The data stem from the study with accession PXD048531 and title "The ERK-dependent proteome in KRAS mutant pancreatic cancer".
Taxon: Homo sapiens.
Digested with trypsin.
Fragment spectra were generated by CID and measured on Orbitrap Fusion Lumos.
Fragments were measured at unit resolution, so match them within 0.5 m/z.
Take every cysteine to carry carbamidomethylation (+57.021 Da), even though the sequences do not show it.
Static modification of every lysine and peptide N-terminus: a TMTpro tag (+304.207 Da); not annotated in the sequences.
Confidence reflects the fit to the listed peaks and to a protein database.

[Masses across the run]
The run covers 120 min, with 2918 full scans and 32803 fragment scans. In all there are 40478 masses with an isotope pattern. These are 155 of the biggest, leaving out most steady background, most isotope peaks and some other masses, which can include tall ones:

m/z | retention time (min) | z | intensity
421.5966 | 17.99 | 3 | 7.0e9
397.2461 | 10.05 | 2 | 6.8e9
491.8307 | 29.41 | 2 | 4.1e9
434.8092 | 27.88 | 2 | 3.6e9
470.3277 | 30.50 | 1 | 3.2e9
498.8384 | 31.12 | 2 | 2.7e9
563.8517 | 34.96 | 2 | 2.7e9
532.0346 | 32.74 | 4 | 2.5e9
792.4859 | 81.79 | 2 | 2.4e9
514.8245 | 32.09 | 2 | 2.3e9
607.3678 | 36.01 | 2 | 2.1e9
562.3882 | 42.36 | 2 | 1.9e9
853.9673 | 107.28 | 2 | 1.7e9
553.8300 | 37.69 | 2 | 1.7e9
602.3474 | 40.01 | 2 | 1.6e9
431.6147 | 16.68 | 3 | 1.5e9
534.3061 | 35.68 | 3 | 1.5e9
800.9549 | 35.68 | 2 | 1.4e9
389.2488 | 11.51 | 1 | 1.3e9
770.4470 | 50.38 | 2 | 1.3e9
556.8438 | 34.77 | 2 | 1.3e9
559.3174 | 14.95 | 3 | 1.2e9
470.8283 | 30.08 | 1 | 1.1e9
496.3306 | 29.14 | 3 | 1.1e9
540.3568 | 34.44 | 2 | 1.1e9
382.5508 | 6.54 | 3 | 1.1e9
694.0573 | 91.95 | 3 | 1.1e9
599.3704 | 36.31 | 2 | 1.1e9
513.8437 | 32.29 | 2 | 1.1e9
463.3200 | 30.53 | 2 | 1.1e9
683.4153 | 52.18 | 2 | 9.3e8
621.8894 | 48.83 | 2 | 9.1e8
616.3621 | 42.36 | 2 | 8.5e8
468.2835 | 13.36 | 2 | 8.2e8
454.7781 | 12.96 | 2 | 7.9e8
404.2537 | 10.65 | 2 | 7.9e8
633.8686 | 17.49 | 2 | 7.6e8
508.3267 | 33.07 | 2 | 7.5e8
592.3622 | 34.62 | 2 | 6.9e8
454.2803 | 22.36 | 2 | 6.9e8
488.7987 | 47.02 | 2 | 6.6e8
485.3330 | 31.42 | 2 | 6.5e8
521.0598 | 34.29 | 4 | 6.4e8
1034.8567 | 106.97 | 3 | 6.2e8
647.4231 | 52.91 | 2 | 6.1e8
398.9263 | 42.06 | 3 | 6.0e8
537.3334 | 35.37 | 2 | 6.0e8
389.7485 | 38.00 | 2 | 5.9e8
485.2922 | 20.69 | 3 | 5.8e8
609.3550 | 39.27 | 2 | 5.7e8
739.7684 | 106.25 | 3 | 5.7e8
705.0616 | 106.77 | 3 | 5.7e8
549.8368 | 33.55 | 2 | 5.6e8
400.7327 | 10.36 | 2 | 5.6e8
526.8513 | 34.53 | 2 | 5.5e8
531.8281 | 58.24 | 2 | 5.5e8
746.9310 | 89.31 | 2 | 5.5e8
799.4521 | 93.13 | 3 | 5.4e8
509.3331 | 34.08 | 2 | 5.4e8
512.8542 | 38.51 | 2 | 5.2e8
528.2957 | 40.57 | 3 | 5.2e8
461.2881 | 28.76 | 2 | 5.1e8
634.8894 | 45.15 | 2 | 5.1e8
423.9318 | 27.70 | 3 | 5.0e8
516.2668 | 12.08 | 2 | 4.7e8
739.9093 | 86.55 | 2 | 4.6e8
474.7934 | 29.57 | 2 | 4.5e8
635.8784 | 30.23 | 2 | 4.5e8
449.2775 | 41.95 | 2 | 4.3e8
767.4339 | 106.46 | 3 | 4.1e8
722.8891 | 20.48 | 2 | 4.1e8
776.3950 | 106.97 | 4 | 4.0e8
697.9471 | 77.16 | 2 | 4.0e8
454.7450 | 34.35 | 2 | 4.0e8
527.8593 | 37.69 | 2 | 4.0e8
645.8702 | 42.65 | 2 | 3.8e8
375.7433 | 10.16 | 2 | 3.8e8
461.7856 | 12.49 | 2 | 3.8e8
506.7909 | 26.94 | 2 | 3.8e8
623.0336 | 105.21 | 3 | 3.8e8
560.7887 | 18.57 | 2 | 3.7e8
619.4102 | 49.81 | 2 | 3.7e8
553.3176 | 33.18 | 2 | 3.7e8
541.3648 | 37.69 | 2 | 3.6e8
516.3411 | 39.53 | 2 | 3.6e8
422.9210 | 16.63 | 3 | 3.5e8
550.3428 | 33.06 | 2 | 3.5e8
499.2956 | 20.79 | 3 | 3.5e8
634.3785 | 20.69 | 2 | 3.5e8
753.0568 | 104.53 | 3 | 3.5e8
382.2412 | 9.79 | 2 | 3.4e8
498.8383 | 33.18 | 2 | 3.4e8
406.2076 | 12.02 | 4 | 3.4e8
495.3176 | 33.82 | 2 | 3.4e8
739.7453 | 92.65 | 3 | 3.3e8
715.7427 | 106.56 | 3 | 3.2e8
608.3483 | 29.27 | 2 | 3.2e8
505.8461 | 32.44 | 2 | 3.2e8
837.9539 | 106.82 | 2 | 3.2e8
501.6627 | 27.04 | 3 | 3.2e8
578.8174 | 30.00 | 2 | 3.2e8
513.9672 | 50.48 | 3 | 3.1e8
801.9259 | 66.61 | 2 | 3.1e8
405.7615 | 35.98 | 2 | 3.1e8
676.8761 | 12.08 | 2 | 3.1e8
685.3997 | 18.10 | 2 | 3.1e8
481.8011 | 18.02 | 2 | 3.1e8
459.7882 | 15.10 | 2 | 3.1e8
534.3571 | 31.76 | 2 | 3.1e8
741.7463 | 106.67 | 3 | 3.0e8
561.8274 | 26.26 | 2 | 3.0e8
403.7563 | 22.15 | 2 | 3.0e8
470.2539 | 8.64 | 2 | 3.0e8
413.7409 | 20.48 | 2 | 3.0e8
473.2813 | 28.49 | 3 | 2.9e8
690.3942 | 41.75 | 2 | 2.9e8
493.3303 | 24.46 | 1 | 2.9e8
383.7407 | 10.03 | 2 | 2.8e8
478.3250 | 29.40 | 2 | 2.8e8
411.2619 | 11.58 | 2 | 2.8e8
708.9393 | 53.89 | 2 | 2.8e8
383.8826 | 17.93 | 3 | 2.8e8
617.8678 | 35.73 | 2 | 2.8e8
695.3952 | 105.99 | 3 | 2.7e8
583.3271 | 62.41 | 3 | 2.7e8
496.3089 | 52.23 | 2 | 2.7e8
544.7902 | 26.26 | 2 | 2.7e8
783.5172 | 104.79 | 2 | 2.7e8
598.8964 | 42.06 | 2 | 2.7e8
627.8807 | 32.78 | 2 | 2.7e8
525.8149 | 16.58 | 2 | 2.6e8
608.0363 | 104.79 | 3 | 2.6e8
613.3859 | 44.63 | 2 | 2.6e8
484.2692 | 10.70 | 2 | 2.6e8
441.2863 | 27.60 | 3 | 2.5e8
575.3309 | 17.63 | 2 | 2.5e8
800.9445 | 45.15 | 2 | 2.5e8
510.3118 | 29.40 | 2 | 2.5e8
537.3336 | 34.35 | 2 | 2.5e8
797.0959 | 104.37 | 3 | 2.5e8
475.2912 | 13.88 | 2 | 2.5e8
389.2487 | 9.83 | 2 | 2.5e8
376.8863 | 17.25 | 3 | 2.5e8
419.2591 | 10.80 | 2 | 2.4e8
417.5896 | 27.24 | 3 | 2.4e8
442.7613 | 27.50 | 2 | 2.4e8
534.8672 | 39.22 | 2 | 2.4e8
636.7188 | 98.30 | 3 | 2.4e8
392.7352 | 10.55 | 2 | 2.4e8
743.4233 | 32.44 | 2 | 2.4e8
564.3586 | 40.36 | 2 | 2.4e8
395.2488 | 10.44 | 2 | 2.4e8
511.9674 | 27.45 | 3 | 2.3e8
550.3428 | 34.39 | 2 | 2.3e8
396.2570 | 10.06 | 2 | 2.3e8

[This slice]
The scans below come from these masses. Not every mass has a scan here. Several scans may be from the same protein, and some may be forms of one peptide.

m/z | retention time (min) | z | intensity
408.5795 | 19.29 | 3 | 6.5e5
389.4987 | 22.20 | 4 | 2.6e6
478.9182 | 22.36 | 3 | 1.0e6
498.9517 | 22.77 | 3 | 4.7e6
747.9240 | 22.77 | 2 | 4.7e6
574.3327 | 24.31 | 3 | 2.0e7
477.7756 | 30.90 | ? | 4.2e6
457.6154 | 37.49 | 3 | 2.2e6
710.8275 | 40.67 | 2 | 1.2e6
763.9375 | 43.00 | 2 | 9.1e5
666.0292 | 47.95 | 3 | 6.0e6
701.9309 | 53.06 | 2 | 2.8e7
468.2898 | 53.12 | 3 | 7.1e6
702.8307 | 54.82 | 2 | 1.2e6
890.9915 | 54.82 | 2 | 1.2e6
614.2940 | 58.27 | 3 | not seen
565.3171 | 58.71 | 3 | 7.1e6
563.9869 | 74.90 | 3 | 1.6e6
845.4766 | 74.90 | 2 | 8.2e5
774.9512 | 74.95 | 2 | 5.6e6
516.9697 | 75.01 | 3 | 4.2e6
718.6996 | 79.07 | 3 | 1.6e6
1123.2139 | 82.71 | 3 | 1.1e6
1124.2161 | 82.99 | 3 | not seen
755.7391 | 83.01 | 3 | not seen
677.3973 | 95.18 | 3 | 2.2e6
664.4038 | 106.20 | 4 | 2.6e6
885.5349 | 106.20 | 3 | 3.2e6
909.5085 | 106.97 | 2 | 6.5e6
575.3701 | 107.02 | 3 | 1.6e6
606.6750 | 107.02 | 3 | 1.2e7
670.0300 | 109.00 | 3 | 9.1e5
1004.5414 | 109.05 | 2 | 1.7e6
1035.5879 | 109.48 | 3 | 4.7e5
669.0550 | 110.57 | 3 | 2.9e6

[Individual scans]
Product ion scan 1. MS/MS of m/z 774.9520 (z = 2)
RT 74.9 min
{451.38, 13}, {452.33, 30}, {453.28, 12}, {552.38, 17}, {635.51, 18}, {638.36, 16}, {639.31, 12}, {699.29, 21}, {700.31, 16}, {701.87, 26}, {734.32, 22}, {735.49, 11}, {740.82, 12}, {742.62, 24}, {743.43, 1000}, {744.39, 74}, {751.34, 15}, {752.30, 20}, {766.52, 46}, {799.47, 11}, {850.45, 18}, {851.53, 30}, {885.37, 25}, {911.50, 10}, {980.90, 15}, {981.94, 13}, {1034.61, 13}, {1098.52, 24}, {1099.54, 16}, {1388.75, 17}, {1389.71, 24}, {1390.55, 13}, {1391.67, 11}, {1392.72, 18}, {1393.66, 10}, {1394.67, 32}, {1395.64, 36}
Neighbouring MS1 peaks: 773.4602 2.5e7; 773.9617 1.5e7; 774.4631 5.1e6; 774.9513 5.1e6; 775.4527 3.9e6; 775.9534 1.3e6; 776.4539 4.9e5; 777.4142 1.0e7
Best hit: FGELVM[+15.9949]TK
Confidence in the match: 0.90
Source protein: Trifunctional enzyme subunit alpha, mitochondrial (HADHA, P40939)
Matched peaks: 452.33 b1, 453.28 b1 13C, 699.29 y3, 734.32 b4-NH3, 735.49 b4-NH3 13C, 1098.52 b7, 1099.54 b7 13C

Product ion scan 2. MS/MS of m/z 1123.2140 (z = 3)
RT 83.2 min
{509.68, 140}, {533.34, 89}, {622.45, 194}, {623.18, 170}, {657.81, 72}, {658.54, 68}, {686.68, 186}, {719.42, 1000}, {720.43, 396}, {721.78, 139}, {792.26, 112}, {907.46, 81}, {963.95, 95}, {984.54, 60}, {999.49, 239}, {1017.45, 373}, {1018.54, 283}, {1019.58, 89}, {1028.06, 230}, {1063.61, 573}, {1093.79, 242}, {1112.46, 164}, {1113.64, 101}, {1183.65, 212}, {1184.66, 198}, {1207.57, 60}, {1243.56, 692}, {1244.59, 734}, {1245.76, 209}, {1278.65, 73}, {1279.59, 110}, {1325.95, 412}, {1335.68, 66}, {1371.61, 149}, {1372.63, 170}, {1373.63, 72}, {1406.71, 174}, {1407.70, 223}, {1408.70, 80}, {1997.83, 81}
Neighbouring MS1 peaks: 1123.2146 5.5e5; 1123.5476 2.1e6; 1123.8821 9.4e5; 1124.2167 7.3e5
Best hit: DIWPPAQAPTSSQELAGAPEPQGSCAQGGR
Confidence in the match: 0.90
Source protein: RNA polymerase II subunit A C-terminal domain phosphatase (CTDP1, Q9Y5B0)
Matched peaks: 533.34 b2, 622.45 y12++, 657.81 y13++, 719.42 b3, 720.43 b3 13C, 721.78 y15++, 792.26 y8, 963.95 b15++, 984.54 b6, 999.49 y10-H2O or b16++, 1017.45 y10, 1018.54 y10 13C, 1112.46 b7, 1113.64 b7 13C, 1183.65 b8, 1184.66 b8 13C, 1243.56 y12, 1279.59 b22-H2O++, 1371.61 y14

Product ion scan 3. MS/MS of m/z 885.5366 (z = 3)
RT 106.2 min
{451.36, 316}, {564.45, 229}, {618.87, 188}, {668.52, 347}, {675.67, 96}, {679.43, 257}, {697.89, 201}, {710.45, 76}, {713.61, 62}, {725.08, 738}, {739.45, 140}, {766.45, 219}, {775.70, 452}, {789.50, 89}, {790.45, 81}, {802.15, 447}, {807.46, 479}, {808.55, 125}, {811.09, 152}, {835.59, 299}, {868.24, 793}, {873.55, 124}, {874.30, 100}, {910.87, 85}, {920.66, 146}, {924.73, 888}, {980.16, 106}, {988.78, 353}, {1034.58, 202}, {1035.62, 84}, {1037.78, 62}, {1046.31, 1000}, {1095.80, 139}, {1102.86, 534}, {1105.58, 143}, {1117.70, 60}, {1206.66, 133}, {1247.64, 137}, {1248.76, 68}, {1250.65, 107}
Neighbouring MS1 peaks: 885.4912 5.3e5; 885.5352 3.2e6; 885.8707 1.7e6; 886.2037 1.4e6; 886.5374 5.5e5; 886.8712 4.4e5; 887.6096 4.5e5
Best hit: KQELEVLTANIQDLK
Confidence in the match: 0.99
Source protein: Kinetochore protein Spc25 (SPC25, Q9HBM1)
Matched peaks: 451.36 y1, 564.45 y2, 618.87 b5++, 668.52 b6++, 679.43 y3, 725.08 b7++, 775.70 b8++, 789.50 y4-H2O, 802.15 b9-H2O++, 807.46 y4, 808.55 y4 13C, 811.09 b9++, 868.24 b10++, 920.66 y5, 924.73 b11++, 988.78 b12++, 1034.58 y6, 1035.62 y6 13C, 1046.31 b13++, 1102.86 b14++, 1105.58 y7, 1206.66 y8

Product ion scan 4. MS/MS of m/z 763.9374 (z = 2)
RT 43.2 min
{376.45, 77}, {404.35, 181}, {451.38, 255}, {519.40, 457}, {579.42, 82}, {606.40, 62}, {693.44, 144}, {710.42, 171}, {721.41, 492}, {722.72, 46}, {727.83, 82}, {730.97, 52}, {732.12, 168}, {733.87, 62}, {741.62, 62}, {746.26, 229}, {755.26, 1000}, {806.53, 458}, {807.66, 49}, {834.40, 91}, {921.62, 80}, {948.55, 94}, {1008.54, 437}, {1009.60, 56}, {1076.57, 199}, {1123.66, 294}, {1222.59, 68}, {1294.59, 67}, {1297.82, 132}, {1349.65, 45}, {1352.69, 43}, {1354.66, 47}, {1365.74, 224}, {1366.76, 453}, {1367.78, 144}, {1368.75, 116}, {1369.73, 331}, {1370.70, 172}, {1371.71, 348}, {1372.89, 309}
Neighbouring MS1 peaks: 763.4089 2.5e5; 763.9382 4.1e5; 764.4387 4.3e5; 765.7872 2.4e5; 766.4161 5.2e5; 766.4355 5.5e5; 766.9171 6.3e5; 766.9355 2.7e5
Best hit: VDSDLNQK
Confidence in the match: 0.99
Source protein: Periplakin (PPL, O60437)
Matched peaks: 376.45 a1, 404.35 b1, 451.38 y1, 519.40 b2, 579.42 y2, 606.40 b3, 693.44 y3, 721.41 b4, 755.26 p-H2O++, 806.53 y4, 807.66 y4 13C, 834.40 b5, 921.62 y5, 948.55 b6, 1008.54 y6, 1009.60 y6 13C, 1076.57 b7, 1123.66 y7

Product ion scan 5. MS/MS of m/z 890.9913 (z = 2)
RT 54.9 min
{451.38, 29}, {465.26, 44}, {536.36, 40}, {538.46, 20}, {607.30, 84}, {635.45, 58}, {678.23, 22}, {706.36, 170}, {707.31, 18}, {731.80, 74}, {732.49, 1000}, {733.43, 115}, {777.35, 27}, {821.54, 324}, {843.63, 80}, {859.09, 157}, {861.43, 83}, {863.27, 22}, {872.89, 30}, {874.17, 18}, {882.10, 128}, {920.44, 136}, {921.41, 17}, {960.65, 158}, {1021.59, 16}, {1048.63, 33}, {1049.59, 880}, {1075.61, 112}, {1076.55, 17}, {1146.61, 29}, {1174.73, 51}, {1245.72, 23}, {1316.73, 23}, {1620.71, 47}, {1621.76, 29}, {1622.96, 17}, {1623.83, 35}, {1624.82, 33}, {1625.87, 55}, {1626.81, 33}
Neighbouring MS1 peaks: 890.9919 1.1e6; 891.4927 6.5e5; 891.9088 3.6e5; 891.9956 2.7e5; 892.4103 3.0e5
Best hit: CAAVDVEPPSK
Confidence in the match: 0.99
Source protein: Spliceosome associated factor 3, U4/U6 recycling protein (SART3, Q15020)
Matched peaks: 451.38 y1, 465.26 b1, 536.36 b2, 607.30 b3, 635.45 y3, 706.36 b4, 707.31 b4 13C, 732.49 y4, 733.43 y4 13C, 821.54 b5, 843.63 y5-H2O, 861.43 y5, 882.10 p-H2O++, 920.44 b6, 921.41 b6 13C, 960.65 y6, 1021.59 a7, 1049.59 b7, 1075.61 y7, 1076.55 y7 13C, 1146.61 b8, 1174.73 y8, 1245.72 y9, 1316.73 y10

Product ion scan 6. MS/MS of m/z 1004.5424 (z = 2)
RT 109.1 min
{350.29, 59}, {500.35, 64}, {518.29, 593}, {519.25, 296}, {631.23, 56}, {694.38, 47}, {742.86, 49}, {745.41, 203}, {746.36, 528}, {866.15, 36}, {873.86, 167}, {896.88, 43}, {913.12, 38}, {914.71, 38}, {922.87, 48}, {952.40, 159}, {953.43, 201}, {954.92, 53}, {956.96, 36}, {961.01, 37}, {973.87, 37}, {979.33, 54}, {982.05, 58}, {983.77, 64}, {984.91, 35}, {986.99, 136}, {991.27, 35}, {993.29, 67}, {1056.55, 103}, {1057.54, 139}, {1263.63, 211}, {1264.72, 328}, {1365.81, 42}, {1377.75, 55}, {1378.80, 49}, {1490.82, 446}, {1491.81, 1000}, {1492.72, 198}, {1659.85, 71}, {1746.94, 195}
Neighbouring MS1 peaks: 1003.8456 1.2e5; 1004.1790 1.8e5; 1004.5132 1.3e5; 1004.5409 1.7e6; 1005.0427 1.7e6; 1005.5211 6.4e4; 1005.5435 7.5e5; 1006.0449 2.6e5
Best hit: SVLCSTPTINIPASPF
Confidence in the match: 0.80
Source protein: Lymphokine-activated killer T-cell-originated protein kinase (PBK, Q96KB5), if the peptide is right
Matched peaks: 350.29 y3, 500.35 y5-H2O, 518.29 y5, 631.23 y6, 745.41 y7, 746.36 b4-H2O, 952.40 b6, 1056.55 y10, 1263.63 b9, 1377.75 b10, 1378.80 b10 13C, 1490.82 b11

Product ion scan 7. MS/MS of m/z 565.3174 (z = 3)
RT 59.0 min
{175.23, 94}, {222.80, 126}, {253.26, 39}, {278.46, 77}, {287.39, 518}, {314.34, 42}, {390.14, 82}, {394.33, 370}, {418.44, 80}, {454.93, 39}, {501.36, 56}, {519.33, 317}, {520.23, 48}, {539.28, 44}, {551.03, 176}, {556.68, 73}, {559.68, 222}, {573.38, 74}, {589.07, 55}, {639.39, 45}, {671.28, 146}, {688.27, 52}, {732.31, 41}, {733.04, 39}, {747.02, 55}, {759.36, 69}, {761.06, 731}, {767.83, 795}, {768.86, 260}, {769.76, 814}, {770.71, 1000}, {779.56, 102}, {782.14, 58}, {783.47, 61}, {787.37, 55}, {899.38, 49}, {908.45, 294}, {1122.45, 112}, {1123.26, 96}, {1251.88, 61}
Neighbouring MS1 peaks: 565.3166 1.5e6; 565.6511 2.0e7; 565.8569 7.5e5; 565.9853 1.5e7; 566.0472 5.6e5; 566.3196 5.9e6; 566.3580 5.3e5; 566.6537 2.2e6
Best hit: unassigned

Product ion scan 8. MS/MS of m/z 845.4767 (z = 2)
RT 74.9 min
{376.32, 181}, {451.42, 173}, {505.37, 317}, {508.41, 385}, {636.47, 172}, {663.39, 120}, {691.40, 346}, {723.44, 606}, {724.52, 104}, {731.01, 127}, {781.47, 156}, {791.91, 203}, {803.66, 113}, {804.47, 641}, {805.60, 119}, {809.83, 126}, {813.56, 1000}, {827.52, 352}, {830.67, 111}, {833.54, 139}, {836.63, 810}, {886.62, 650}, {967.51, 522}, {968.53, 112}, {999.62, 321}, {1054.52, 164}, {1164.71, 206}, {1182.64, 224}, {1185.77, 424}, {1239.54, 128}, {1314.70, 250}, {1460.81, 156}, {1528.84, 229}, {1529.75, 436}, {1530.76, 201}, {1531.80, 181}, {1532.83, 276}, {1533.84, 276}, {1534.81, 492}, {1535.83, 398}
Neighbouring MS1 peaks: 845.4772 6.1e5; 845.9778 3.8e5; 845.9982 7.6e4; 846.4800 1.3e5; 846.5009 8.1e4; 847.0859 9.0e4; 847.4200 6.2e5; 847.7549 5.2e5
Best hit: AEWLYSQGK
Confidence in the match: 0.99
Source protein: Centrosomal protein of 97 kDa (CEP97, Q8IW35)
Matched peaks: 376.32 b1, 451.42 y1, 505.37 b2, 508.41 y2, 636.47 y3, 663.39 a3, 691.40 b3, 723.44 y4, 724.52 y4 13C, 804.47 b4, 805.60 b4 13C, 836.63 p-H2O++, 886.62 y5, 967.51 b5, 968.53 b5 13C, 999.62 y6, 1054.52 b6, 1164.71 b7-H2O, 1182.64 b7, 1185.77 y7, 1239.54 b8, 1314.70 y8

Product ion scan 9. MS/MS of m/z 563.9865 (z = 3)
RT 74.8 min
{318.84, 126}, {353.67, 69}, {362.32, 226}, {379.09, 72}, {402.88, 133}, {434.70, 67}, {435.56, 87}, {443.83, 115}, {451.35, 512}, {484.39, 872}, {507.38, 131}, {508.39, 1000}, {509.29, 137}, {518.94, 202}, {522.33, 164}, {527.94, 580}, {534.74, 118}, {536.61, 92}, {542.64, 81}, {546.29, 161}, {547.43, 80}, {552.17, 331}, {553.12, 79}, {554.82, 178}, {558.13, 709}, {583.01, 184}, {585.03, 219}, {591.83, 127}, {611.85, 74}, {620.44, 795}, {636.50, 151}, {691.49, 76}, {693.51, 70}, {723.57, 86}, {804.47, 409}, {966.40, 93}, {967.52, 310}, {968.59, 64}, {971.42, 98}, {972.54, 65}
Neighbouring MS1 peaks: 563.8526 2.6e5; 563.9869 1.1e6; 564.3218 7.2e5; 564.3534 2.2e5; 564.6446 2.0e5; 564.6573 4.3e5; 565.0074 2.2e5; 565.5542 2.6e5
The same neutral mass as scan 8, at another charge and at about the same time. The peaks in common include that scan's b3, b4, b5, y1, y2, y3 and y4.
Best hit: AEWLYSQGK
Confidence in the match: 0.99
Source protein: Centrosomal protein of 97 kDa (CEP97, Q8IW35)
Matched peaks: 318.84 y3++, 362.32 y4++, 402.88 b4++, 434.70 y5-H2O++, 443.83 y5++, 451.35 y1, 484.39 b5++, 508.39 y2, 509.29 y2 13C, 518.94 b6-H2O++, 527.94 b6++, 558.13 p-H2O+++, 583.01 b7-H2O++, 591.83 b7++, 620.44 b8++, 636.50 y3, 691.49 b3, 723.57 y4, 804.47 b4, 967.52 b5, 968.59 b5 13C

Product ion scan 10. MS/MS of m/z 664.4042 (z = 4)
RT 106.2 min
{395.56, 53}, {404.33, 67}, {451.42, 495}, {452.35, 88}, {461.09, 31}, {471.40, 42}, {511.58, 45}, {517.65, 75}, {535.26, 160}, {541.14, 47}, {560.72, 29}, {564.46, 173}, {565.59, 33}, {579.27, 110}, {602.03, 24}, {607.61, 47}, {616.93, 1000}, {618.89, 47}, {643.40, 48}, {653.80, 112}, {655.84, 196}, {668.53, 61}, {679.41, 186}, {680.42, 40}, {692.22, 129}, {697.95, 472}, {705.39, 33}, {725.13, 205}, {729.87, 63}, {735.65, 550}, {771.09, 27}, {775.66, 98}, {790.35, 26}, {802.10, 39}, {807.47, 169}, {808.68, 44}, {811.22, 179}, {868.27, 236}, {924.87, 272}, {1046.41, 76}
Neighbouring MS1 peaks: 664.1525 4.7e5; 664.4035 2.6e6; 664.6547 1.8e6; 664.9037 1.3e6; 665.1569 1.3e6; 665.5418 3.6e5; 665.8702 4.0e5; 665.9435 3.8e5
Same neutral mass as scan 3, in a different charge state and at about the same time. Recurring here: scan 3's b9++, b10++, b11++, b13++, y1, y2, y3 and y4.
Best hit: KQELEVLTANIQDLK
Confidence in the match: 0.99
Source protein: Kinetochore protein Spc25 (SPC25, Q9HBM1)
Matched peaks: 404.33 y4++, 451.42 y1, 452.35 y1 13C, 564.46 y2, 565.59 y2 13C, 618.89 b5++, 668.53 b6++, 679.41 y3, 680.42 y3 13C, 725.13 b7++, 775.66 b8++, 807.47 y4, 811.22 b9++, 868.27 b10++, 924.87 b11++, 1046.41 b13++

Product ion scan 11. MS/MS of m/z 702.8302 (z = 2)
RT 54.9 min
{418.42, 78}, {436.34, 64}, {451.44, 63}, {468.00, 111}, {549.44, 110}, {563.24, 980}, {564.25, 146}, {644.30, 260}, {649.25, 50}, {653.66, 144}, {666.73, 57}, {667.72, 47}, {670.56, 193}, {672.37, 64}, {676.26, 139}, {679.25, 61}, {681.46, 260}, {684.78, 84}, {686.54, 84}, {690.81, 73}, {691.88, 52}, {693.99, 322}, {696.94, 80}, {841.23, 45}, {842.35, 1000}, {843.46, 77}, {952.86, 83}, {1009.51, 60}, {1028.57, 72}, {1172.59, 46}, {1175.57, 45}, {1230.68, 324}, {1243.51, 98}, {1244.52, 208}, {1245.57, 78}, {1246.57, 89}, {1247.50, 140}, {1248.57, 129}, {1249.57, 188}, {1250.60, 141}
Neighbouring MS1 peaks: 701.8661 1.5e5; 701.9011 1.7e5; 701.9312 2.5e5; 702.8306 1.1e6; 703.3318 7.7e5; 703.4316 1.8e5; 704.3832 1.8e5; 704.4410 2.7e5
Best hit: MQYDWSDR
Confidence in the match: 0.98
Source protein: Periplakin (PPL, O60437)
Matched peaks: 436.34 b1, 563.24 y4, 693.99 p-H2O++, 841.23 y6, 842.35 b4, 843.46 b4 13C, 1028.57 b5, 1230.68 b7

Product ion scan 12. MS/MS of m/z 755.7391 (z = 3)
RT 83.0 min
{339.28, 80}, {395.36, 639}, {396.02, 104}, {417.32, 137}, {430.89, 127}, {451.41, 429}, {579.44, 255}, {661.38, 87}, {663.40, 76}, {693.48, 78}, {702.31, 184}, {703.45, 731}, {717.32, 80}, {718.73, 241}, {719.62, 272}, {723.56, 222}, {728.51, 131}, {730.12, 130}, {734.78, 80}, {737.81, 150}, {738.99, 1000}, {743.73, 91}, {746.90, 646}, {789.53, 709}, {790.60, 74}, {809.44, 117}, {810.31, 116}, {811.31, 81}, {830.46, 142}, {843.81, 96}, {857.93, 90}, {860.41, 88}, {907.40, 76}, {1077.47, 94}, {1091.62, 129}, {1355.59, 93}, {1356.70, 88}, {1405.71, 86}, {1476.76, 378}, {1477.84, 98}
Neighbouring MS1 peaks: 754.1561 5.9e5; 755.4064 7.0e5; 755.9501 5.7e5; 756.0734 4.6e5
Best hit: GWLDQEDQEAPLQK
Confidence in the match: 0.90
Source protein: MAP7 domain-containing protein 3 (MAP7D3, Q8IWC1)
Matched peaks: 395.36 y4++, 430.89 y5++, 451.41 y1, 579.44 y2, 661.38 b3, 703.45 b9++, 730.12 b10-H2O++, 738.99 b10++, 789.53 y4, 790.60 y4 13C, 860.41 y5, 1405.71 b9, 1476.76 b10, 1477.84 b10 13C

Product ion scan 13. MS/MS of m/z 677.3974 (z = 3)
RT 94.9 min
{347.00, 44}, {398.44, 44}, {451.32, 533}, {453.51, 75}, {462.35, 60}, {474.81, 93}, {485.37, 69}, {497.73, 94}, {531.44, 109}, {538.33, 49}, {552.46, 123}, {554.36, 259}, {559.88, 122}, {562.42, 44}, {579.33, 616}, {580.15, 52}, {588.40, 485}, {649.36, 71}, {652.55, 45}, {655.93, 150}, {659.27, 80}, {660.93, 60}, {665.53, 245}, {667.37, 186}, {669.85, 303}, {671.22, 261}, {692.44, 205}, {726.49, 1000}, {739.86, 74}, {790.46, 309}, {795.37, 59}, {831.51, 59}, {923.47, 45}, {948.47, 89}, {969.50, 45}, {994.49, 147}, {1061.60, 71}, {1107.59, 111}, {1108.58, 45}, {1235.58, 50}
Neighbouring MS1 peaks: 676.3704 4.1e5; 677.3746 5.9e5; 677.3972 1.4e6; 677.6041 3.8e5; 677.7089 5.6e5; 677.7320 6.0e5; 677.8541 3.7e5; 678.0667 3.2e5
Best hit: VSSVDGVLGGYIQK
Confidence in the match: 0.90
Source protein: Retinoblastoma-associated protein (RB1, P06400)
Matched peaks: 451.32 y1, 474.81 b7++, 485.37 y6++, 531.44 b8++, 559.88 b9++, 562.42 y2-NH3, 579.33 y2, 580.15 y2 13C, 588.40 b10++, 649.36 a4, 660.93 b11-H2O++, 669.85 b11++, 692.44 y3, 726.49 b12++, 790.46 b13++, 831.51 b6-H2O, 948.47 b7, 969.50 y6, 1061.60 b8

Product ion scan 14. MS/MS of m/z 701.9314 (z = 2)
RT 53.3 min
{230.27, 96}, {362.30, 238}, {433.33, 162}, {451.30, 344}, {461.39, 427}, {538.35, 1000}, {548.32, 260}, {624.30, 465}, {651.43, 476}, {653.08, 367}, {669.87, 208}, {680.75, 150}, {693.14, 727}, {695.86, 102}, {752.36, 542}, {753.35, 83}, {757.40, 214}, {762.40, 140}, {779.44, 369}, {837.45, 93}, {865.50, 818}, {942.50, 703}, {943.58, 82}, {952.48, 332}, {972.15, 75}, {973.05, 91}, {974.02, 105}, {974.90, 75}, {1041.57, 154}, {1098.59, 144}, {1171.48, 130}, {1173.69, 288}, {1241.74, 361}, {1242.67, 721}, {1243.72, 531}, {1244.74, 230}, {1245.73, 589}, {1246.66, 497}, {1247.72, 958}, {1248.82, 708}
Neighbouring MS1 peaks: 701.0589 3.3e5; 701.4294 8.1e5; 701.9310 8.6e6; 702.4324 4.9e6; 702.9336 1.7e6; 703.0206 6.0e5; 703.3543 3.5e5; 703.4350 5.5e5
Best hit: GVYQISK
Confidence in the match: 0.99
Source protein: Echinoderm microtubule-associated protein-like 4 (EML4, Q9HC35)
Matched peaks: 362.30 b1, 433.33 a2 or y1-H2O, 451.30 y1, 461.39 b2, 538.35 y2, 624.30 b3, 651.43 y3, 693.14 p-H2O++, 752.36 b4, 753.35 b4 13C, 762.40 y4-NH3, 779.44 y4, 865.50 b5, 942.50 y5, 943.58 y5 13C, 952.48 b6, 1041.57 y6

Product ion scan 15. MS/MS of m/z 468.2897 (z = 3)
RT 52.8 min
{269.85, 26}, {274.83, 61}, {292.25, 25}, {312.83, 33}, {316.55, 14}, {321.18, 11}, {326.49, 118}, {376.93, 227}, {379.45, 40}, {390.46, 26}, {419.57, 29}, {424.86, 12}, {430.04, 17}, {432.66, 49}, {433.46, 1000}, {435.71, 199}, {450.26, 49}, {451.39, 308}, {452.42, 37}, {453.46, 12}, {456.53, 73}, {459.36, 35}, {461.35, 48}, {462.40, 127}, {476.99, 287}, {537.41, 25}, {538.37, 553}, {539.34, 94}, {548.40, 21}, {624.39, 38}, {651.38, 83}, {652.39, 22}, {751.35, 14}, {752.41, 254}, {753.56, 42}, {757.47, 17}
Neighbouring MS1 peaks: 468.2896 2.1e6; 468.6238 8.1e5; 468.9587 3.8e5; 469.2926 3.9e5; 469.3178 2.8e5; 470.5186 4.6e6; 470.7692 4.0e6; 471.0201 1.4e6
Same neutral mass as scan 14, at another charge. Recurring here: scan 14's b2, b3, b4, y1, y2 and y3.
Best hit: GVYQISK
Confidence in the match: 0.98
Source protein: Echinoderm microtubule-associated protein-like 4 (EML4, Q9HC35)
Matched peaks: 269.85 y2++, 326.49 y3++, 376.93 b4++, 390.46 y4++, 433.46 b5++, 451.39 y1, 452.42 y1 13C, 461.35 b2, 462.40 p-H2O+++, 476.99 b6++, 538.37 y2, 539.34 y2 13C, 624.39 b3, 651.38 y3, 652.39 y3 13C, 752.41 b4, 753.56 b4 13C

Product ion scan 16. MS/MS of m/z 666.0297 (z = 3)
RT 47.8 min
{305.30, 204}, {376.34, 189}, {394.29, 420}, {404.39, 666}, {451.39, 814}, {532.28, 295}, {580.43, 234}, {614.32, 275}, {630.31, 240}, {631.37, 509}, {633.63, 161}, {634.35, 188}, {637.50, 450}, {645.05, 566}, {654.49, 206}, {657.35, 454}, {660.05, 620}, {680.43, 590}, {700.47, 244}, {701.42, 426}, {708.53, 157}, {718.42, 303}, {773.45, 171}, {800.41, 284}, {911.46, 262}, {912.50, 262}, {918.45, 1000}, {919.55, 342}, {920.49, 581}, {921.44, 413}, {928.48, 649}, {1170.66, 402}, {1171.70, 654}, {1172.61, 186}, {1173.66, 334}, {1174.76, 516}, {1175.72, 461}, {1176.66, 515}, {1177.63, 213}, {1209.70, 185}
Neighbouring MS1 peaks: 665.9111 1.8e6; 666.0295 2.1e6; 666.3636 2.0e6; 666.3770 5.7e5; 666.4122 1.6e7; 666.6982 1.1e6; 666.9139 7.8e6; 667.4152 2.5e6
Best hit: NRPDSGVEEAWK
Confidence in the match: 0.90
Source protein: Periplakin (PPL, O60437)
Matched peaks: 394.29 b4++, 451.39 y1, 580.43 b8++, 637.50 y2, 645.05 b9++, 654.49 b3-H2O or y9-NH3++, 660.05 p-H2O+++, 680.43 b10++, 708.53 y3, 773.45 b11++, 1209.70 y8

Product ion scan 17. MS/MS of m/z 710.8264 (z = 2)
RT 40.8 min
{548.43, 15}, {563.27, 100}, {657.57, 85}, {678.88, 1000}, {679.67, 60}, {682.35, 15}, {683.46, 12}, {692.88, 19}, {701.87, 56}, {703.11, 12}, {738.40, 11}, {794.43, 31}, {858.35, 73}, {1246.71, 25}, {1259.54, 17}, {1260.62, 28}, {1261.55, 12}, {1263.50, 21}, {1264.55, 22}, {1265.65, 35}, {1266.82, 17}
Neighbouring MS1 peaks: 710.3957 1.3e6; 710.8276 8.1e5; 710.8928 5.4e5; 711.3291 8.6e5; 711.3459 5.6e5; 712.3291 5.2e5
Best hit: M[+15.9949]QYDWSDR
Confidence in the match: 0.90
Source protein: Periplakin (PPL, O60437)
Matched peaks: 563.27 y4 or b2-NH3, 701.87 p-H2O++, 858.35 b4, 1246.71 b7

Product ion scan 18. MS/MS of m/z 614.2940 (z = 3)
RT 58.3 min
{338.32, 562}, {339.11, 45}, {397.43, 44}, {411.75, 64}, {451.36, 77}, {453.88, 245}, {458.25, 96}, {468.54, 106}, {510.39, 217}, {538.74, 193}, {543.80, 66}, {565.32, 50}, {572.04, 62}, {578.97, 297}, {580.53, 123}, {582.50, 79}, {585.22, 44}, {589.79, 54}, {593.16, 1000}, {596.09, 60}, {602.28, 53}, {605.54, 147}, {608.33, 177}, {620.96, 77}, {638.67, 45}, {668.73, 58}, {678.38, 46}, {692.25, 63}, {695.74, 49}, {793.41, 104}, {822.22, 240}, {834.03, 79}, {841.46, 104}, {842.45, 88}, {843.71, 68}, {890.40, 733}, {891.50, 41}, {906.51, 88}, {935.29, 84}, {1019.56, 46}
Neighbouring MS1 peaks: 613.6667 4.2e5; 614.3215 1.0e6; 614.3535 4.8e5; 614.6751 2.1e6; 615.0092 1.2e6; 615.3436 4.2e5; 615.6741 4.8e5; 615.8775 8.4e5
Best hit: GMDQGLLGM[+15.9949]CPGER
Confidence in the match: 0.90
Source protein: Peptidyl-prolyl cis-trans isomerase FKBP10 (FKBP10, Q96AY3)
Matched peaks: 411.75 y7++, 453.88 b6++, 458.25 y4, 468.54 y8++, 510.39 b7++, 538.74 b8++, 608.33 b3, 692.25 b10++, 793.41 b5, 822.22 y7, 834.03 b13++, 906.51 b6, 935.29 y8, 1019.56 b7

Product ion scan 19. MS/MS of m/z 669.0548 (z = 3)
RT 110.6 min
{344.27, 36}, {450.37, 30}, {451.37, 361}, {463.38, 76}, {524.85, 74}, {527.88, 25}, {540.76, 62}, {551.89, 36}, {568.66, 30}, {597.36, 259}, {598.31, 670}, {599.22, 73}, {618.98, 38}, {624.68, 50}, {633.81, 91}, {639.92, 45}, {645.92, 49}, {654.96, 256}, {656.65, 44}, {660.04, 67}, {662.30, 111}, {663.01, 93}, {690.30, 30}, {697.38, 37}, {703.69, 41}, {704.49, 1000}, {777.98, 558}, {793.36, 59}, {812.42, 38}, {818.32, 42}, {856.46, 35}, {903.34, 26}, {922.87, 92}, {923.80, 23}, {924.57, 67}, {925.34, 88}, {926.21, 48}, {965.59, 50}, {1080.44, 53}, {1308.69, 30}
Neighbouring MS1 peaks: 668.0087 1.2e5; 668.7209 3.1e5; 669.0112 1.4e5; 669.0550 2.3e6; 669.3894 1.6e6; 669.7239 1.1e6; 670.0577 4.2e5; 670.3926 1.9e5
Best hit: LLDTAFDLDVFK
Confidence in the match: 0.99
Source protein: 2-oxoglutarate dehydrogenase complex component E1 (OGDH, Q02218)
Matched peaks: 451.37 y1, 463.38 y5++, 540.76 b7++, 597.36 b8++, 598.31 y2, 599.22 y2 13C, 645.92 b9-H2O++, 654.96 b9++, 663.01 p-H2O+++, 697.38 y3, 704.49 b10++, 777.98 b11++, 812.42 y4, 818.32 b5, 925.34 y5, 926.21 y5 13C, 965.59 b6, 1080.44 b7, 1308.69 b9

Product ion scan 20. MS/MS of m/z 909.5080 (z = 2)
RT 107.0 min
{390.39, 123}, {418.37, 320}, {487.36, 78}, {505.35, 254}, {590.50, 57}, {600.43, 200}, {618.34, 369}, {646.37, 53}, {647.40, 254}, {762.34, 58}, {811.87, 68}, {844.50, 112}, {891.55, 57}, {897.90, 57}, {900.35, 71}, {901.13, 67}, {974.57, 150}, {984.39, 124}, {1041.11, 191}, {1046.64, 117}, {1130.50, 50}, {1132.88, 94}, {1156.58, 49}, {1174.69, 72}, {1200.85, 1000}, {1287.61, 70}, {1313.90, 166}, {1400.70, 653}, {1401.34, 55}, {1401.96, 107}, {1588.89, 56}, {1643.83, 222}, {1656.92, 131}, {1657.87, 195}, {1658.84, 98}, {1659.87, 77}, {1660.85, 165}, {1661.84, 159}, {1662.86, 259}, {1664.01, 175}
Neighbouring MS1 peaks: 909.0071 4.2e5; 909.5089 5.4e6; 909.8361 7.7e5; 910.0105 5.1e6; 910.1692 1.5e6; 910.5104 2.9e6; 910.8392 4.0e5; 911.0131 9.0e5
Best hit: ISLPEAMQLLQDR
Confidence in the match: 0.99
Source protein: Pre-rRNA-processing protein TSR1 homolog (TSR1, Q2NL82)
Matched peaks: 390.39 a1, 418.37 b1 or y3, 487.36 b2-H2O, 505.35 b2, 590.50 a3, 600.43 b3-H2O, 618.34 b3, 844.50 b5, 974.57 y8, 1046.64 b7, 1156.58 b8-H2O, 1174.69 b8, 1200.85 y10, 1287.61 b9, 1313.90 y11, 1400.70 y12, 1643.83 b12

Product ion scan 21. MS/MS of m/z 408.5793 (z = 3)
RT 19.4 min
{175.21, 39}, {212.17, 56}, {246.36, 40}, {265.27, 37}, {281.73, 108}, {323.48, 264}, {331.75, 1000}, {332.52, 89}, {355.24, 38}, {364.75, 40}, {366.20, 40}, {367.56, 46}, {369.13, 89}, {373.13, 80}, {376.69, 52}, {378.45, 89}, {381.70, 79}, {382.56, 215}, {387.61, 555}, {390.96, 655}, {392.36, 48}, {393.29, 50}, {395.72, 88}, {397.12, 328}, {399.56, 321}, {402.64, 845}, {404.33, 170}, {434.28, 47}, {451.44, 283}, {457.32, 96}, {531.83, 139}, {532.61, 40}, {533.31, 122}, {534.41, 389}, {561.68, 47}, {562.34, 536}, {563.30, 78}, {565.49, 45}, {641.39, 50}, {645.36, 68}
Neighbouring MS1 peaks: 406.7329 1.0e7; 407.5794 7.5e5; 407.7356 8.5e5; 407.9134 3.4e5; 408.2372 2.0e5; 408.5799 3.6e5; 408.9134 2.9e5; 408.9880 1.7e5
Best hit: no peptide assigned

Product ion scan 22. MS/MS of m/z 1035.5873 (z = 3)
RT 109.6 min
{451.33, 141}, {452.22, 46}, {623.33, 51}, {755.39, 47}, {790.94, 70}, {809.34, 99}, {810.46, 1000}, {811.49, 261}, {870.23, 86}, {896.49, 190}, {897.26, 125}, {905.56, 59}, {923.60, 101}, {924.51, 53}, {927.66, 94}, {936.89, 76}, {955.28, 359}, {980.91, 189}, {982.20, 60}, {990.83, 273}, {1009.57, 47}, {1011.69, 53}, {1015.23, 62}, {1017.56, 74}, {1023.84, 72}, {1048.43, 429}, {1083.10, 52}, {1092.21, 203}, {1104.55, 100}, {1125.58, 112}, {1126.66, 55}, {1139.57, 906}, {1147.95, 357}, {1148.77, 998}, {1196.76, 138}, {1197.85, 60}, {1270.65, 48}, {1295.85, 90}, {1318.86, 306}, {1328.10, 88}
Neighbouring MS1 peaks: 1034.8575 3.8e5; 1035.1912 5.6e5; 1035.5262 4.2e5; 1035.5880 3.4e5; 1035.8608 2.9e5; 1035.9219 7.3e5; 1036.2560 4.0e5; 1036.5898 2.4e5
Best hit: RIEPLSPELVAAASAVADSLPFDK
Confidence in the match: 0.90
Source protein: Small ribosomal subunit protein mS31 (MRPS31, Q92665)
Matched peaks: 451.33 y1, 452.22 y1 13C, 755.39 b11++, 790.94 b12++, 810.46 y4, 811.49 y4 13C, 870.23 b14++, 896.49 b15-H2O++ or b5-NH3, 923.60 y5, 924.51 y5 13C, 955.28 b16++, 990.83 b17++, 1048.43 b18++, 1125.58 y7, 1126.66 y7 13C, 1147.95 b20++, 1196.76 y8 or b21++, 1295.85 y9, 1318.86 b23-H2O++, 1328.10 b23++

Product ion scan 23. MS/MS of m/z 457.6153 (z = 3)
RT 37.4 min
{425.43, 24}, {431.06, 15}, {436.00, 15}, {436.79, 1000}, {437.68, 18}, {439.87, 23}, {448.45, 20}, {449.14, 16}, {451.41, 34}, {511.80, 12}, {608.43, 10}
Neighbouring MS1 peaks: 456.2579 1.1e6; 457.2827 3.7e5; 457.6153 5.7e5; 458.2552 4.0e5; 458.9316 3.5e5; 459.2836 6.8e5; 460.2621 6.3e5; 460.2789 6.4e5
Best hit: not identified

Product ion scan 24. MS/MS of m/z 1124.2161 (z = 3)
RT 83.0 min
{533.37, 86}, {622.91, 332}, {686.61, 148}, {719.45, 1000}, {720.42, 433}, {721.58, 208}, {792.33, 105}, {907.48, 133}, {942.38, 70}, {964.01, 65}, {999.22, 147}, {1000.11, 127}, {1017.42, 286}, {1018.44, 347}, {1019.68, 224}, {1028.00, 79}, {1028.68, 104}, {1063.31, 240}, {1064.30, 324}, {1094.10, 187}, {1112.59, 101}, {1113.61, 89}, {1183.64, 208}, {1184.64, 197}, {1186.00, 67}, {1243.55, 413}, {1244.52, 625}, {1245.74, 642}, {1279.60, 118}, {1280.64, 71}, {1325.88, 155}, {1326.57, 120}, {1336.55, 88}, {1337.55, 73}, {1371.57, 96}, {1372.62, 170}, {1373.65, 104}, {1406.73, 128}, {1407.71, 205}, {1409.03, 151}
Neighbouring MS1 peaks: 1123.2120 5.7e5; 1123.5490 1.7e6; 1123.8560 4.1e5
Best hit: DIWPPAQAPTSSQELAGAPEPQGSCAQGGR picked at isotope +3
Confidence in the match: 0.60
Could also be: DIWPPAQ[+0.9840]APTSSQELAGAPEPQGSCAQGGR picked at isotope +2 (0.15); DIWPPAQAPTSSQ[+0.9840]ELAGAPEPQGSCAQGGR picked at isotope +2 (0.05)
Source protein: RNA polymerase II subunit A C-terminal domain phosphatase (CTDP1, Q9Y5B0)
Matched peaks (first sequence): 533.37 b2, 686.61 y14++, 719.45 b3, 720.42 b3 13C, 792.33 y8, 999.22 b16++, 1017.42 y10, 1018.44 b17-H2O++, 1028.00 b17++, 1063.31 b18++, 1112.59 b7, 1113.61 b7 13C, 1183.64 b8, 1243.55 y12, 1279.60 b22-H2O++, 1371.57 y14

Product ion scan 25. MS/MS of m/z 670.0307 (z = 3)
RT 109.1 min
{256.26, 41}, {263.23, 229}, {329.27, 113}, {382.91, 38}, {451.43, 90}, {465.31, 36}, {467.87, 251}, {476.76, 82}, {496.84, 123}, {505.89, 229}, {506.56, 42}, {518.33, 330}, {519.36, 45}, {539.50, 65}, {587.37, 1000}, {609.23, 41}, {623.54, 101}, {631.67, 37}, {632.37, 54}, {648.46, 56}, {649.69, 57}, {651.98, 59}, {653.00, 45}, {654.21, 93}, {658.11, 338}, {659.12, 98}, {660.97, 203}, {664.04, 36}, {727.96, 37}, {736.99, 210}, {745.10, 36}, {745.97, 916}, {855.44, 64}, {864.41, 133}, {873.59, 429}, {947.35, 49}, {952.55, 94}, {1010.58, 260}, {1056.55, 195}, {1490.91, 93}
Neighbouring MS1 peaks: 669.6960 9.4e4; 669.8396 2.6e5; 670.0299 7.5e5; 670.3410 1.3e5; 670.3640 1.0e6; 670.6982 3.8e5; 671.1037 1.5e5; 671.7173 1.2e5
Best hit: SVLCSTPTINIPASPF
Confidence in the match: 0.90
Source protein: Lymphokine-activated killer T-cell-originated protein kinase (PBK, Q96KB5)
Matched peaks: 263.23 y2, 382.91 b4++, 476.76 b6++, 518.33 y5, 519.36 y5 13C, 623.54 b9-H2O++, 632.37 b9++, 664.04 p-H2O+++, 736.99 b11-H2O++, 745.97 b11++, 864.41 b14-H2O++, 873.59 b14++, 952.55 b6, 1056.55 y10, 1490.91 b11

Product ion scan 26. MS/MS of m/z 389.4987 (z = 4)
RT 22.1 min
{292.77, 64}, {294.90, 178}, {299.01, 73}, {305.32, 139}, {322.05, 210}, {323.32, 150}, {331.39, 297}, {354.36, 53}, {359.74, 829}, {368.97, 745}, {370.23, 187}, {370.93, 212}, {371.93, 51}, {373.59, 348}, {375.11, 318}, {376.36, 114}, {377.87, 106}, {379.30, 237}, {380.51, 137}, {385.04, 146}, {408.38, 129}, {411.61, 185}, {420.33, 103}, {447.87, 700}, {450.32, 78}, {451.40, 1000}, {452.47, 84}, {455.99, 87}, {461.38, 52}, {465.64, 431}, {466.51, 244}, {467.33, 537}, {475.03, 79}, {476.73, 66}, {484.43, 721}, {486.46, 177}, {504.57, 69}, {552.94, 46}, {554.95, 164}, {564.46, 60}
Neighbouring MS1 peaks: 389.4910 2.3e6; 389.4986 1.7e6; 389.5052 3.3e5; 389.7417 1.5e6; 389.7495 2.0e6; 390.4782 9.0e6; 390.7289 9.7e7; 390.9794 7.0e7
Best hit: AAHRPGPLK
Confidence in the match: 0.99
Source protein: Pre-rRNA-processing protein TSR1 homolog (TSR1, Q2NL82)
Matched peaks: 331.39 y3++ or b7+++, 359.74 y4++, 370.93 b4++, 376.36 b1, 408.38 y5++, 447.87 b6++, 451.40 y1, 452.47 y1 13C, 486.46 y6++, 552.94 b8++, 554.95 y7++, 564.46 y2

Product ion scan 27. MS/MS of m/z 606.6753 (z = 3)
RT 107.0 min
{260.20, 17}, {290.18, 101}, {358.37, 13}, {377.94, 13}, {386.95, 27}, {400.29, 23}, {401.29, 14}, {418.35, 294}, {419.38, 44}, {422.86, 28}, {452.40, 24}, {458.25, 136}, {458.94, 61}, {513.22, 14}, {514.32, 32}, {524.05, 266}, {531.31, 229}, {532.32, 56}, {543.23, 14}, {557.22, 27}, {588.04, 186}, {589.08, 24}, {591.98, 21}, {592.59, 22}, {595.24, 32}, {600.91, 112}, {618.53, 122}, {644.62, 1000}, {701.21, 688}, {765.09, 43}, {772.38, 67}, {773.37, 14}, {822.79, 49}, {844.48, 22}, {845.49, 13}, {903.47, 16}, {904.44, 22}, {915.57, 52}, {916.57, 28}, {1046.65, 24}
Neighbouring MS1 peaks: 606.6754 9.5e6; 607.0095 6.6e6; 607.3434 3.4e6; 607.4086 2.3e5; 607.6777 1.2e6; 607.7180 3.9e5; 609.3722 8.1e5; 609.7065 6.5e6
The same neutral mass as scan 20, in a different charge state and at about the same time. Shared peaks include that scan's b3, b5 and b7.
Best hit: ISLPEAMQLLQDR
Confidence in the match: 0.99
Source protein: Pre-rRNA-processing protein TSR1 homolog (TSR1, Q2NL82)
Matched peaks: 290.18 y2, 386.95 y6++, 400.29 y3-H2O, 418.35 b1 or y3, 452.40 y7++, 458.25 b6++, 514.32 y4-NH3, 524.05 b7++, 531.31 y4, 532.32 y4 13C, 588.04 b8++, 591.98 y10-H2O++, 618.53 b3, 644.62 b9++, 701.21 b10++ or y12++, 765.09 b11++, 772.38 y6, 773.37 y6 13C, 844.48 b5, 845.49 b5 13C, 903.47 y7, 915.57 b6, 916.57 b6 13C, 1046.65 b7

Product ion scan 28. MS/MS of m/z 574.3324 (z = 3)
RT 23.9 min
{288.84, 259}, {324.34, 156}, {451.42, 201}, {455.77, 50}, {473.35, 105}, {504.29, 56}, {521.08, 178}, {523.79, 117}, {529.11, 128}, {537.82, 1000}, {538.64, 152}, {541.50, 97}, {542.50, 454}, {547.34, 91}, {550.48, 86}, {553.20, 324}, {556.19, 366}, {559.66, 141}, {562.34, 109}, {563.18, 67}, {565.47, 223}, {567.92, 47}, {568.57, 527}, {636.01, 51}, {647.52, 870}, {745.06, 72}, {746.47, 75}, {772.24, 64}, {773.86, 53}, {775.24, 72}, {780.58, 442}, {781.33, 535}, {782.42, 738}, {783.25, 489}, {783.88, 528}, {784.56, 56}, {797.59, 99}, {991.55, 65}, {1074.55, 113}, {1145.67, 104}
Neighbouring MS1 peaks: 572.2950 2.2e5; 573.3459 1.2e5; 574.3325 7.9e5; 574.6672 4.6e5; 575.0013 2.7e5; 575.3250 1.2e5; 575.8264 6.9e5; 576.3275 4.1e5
Best hit: RDPGNTEPVK
Confidence in the match: 0.99
Source protein: Pre-rRNA-processing protein TSR1 homolog (TSR1, Q2NL82)
Matched peaks: 288.84 b2++, 324.34 y3++, 451.42 y1, 473.35 b6++, 529.11 b7-H2O++, 537.82 b7++, 550.48 y2, 568.57 p-H2O+++, 636.01 b9++, 647.52 y3, 991.55 y6, 1074.55 b7, 1145.67 y8

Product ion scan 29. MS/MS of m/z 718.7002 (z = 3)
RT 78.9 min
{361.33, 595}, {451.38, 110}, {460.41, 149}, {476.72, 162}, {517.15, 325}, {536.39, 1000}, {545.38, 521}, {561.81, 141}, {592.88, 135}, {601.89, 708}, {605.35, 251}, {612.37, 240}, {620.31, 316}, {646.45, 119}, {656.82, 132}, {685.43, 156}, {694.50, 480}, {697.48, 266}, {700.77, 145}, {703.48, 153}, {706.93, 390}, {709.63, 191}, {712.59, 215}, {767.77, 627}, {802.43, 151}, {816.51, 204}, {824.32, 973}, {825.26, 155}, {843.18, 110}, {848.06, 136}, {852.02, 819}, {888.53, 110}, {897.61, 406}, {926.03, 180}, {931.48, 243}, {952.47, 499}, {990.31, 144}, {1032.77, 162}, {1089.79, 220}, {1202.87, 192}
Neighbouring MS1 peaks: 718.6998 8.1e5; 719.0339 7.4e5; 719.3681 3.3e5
Best hit: VIEGLDTGLQGM[+15.9949]CVGER
Confidence in the match: 0.99
Source protein: Peptidyl-prolyl cis-trans isomerase FKBP10 (FKBP10, Q96AY3)
Matched peaks: 361.33 y3, 460.41 y4, 476.72 y8++, 517.15 b7++ or b2, 536.39 b8-H2O++, 545.38 b8++, 561.81 y10++, 592.88 b9-H2O++, 601.89 b9++, 612.37 y11++, 620.31 y5, 646.45 b3, 685.43 b4-H2O or b11-H2O++, 694.50 b11++, 703.48 b4, 767.77 b12++ or y6, 816.51 b5, 824.32 y7, 825.26 y7 13C, 848.06 b13++, 888.53 b14-H2O++, 897.61 b14++, 926.03 b15++, 931.48 b6, 952.47 y8, 1032.77 b7, 1089.79 b8, 1202.87 b9

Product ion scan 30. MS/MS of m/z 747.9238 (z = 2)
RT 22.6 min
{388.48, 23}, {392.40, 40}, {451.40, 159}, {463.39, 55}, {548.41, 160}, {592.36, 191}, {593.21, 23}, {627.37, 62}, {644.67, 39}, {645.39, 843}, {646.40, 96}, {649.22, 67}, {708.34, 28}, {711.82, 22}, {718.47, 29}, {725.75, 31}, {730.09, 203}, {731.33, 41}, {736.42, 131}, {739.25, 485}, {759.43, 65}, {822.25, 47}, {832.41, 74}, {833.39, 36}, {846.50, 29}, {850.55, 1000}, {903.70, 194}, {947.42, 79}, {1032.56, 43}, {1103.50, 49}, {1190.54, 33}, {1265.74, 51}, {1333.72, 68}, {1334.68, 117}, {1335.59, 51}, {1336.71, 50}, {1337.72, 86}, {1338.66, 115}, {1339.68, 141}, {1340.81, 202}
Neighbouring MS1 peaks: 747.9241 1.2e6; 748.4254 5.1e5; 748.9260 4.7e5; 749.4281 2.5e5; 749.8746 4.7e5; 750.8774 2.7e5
Best hit: SAEGSNPPK
Confidence in the match: 0.99
Source protein: Retinoblastoma-associated protein (RB1, P06400)
Matched peaks: 392.40 b1, 451.40 y1, 463.39 b2, 548.41 y2, 592.36 b3, 593.21 b3 13C, 627.37 y3-H2O, 645.39 y3, 646.40 y3 13C, 649.22 b4, 708.34 a5, 718.47 b5-H2O, 736.42 b5, 739.25 p-H2O++, 759.43 y4, 832.41 b6-H2O, 846.50 y5, 850.55 b6, 903.70 y6, 947.42 b7, 1032.56 y7, 1103.50 y8

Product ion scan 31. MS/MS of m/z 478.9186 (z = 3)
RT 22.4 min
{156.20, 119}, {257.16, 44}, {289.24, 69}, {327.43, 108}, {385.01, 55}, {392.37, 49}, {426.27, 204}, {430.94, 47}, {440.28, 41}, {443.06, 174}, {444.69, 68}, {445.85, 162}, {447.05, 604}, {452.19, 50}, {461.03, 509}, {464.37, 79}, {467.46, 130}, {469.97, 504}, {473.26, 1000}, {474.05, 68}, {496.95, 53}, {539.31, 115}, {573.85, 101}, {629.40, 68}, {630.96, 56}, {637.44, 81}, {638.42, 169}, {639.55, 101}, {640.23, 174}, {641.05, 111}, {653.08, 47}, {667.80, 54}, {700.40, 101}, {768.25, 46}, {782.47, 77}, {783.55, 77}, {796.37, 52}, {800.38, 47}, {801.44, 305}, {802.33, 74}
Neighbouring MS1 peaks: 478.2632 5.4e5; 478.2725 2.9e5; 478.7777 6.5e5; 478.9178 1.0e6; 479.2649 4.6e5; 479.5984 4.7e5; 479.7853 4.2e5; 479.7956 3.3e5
Best hit: SFQDNLHNR
Confidence in the match: 0.99
Source protein: Zinc finger matrin-type protein 5 (ZMAT5, Q9UDW3)
Matched peaks: 289.24 y2, 327.43 y5++, 385.01 y6++, 392.37 b1, 426.27 y3, 473.26 p-H2O+++, 539.31 y4 or b2, 573.85 b7++, 630.96 b8++, 782.47 b4

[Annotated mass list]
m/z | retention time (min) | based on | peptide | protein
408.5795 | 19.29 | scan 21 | unknown | -
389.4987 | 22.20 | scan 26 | AAHRPGPLK | TSR1
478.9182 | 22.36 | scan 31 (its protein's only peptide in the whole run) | SFQDNLHNR | ZMAT5 (rests on one peptide)
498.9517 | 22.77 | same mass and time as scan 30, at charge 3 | SAEGSNPPK | RB1
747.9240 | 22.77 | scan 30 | SAEGSNPPK | RB1
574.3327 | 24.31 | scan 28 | RDPGNTEPVK | TSR1
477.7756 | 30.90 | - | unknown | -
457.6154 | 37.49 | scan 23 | unknown | -
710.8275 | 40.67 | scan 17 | M[+15.9949]QYDWSDR | PPL
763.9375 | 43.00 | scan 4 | VDSDLNQK | PPL
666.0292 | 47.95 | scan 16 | NRPDSGVEEAWK | PPL
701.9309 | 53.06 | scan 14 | GVYQISK | EML4
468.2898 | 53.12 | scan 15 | GVYQISK | EML4
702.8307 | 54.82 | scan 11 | MQYDWSDR | PPL
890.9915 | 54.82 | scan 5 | CAAVDVEPPSK | SART3
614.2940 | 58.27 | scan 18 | GMDQGLLGM[+15.9949]CPGER | FKBP10
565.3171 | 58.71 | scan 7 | unknown | -
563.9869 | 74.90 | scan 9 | AEWLYSQGK | CEP97
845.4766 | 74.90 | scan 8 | AEWLYSQGK | CEP97
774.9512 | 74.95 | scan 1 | FGELVM[+15.9949]TK | HADHA
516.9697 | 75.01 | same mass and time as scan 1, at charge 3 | FGELVM[+15.9949]TK | HADHA
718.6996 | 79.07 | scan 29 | VIEGLDTGLQGM[+15.9949]CVGER | FKBP10
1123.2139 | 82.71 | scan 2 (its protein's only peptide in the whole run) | DIWPPAQAPTSSQELAGAPEPQGSCAQGGR | CTDP1 (rests on one peptide)
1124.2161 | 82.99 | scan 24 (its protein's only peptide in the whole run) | DIWPPAQAPTSSQELAGAPEPQGSCAQGGR picked at isotope +3 (uncertain) | CTDP1 (rests on one peptide)
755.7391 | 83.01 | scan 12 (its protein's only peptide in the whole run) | GWLDQEDQEAPLQK | MAP7D3 (rests on one peptide)
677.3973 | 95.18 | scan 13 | VSSVDGVLGGYIQK | RB1
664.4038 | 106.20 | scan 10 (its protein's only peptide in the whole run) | KQELEVLTANIQDLK | SPC25 (rests on one peptide)
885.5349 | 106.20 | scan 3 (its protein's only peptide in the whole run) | KQELEVLTANIQDLK | SPC25 (rests on one peptide)
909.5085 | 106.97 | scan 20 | ISLPEAMQLLQDR | TSR1
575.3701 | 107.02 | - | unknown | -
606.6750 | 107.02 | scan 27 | ISLPEAMQLLQDR | TSR1
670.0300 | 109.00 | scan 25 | SVLCSTPTINIPASPF | PBK
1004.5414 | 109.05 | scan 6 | SVLCSTPTINIPASPF (uncertain) | PBK, if the peptide is right
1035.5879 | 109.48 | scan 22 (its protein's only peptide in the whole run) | RIEPLSPELVAAASAVADSLPFDK | MRPS31 (rests on one peptide)
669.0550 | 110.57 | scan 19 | LLDTAFDLDVFK | OGDH

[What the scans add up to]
- Scans 4, 11, 16 and 17: 3 peptides of Periplakin (PPL, O60437). These scans cover residues 237-244, 339-346 and 883-894 of its 1756 residues.
- Scans 13 and 30: 2 peptides of Retinoblastoma-associated protein (RB1, P06400). These scans cover residues 81-94 and 862-870 of its 928 residues.
- Scans 18 and 29: 2 peptides of Peptidyl-prolyl cis-trans isomerase FKBP10 (FKBP10, Q96AY3). These scans cover residues 213-226 and 435-451 of its 582 residues.
- Scans 20, 26, 27 and 28: 3 peptides of Pre-rRNA-processing protein TSR1 homolog (TSR1, Q2NL82). These scans cover residues 2-10, 94-106 and 600-609 of its 804 residues.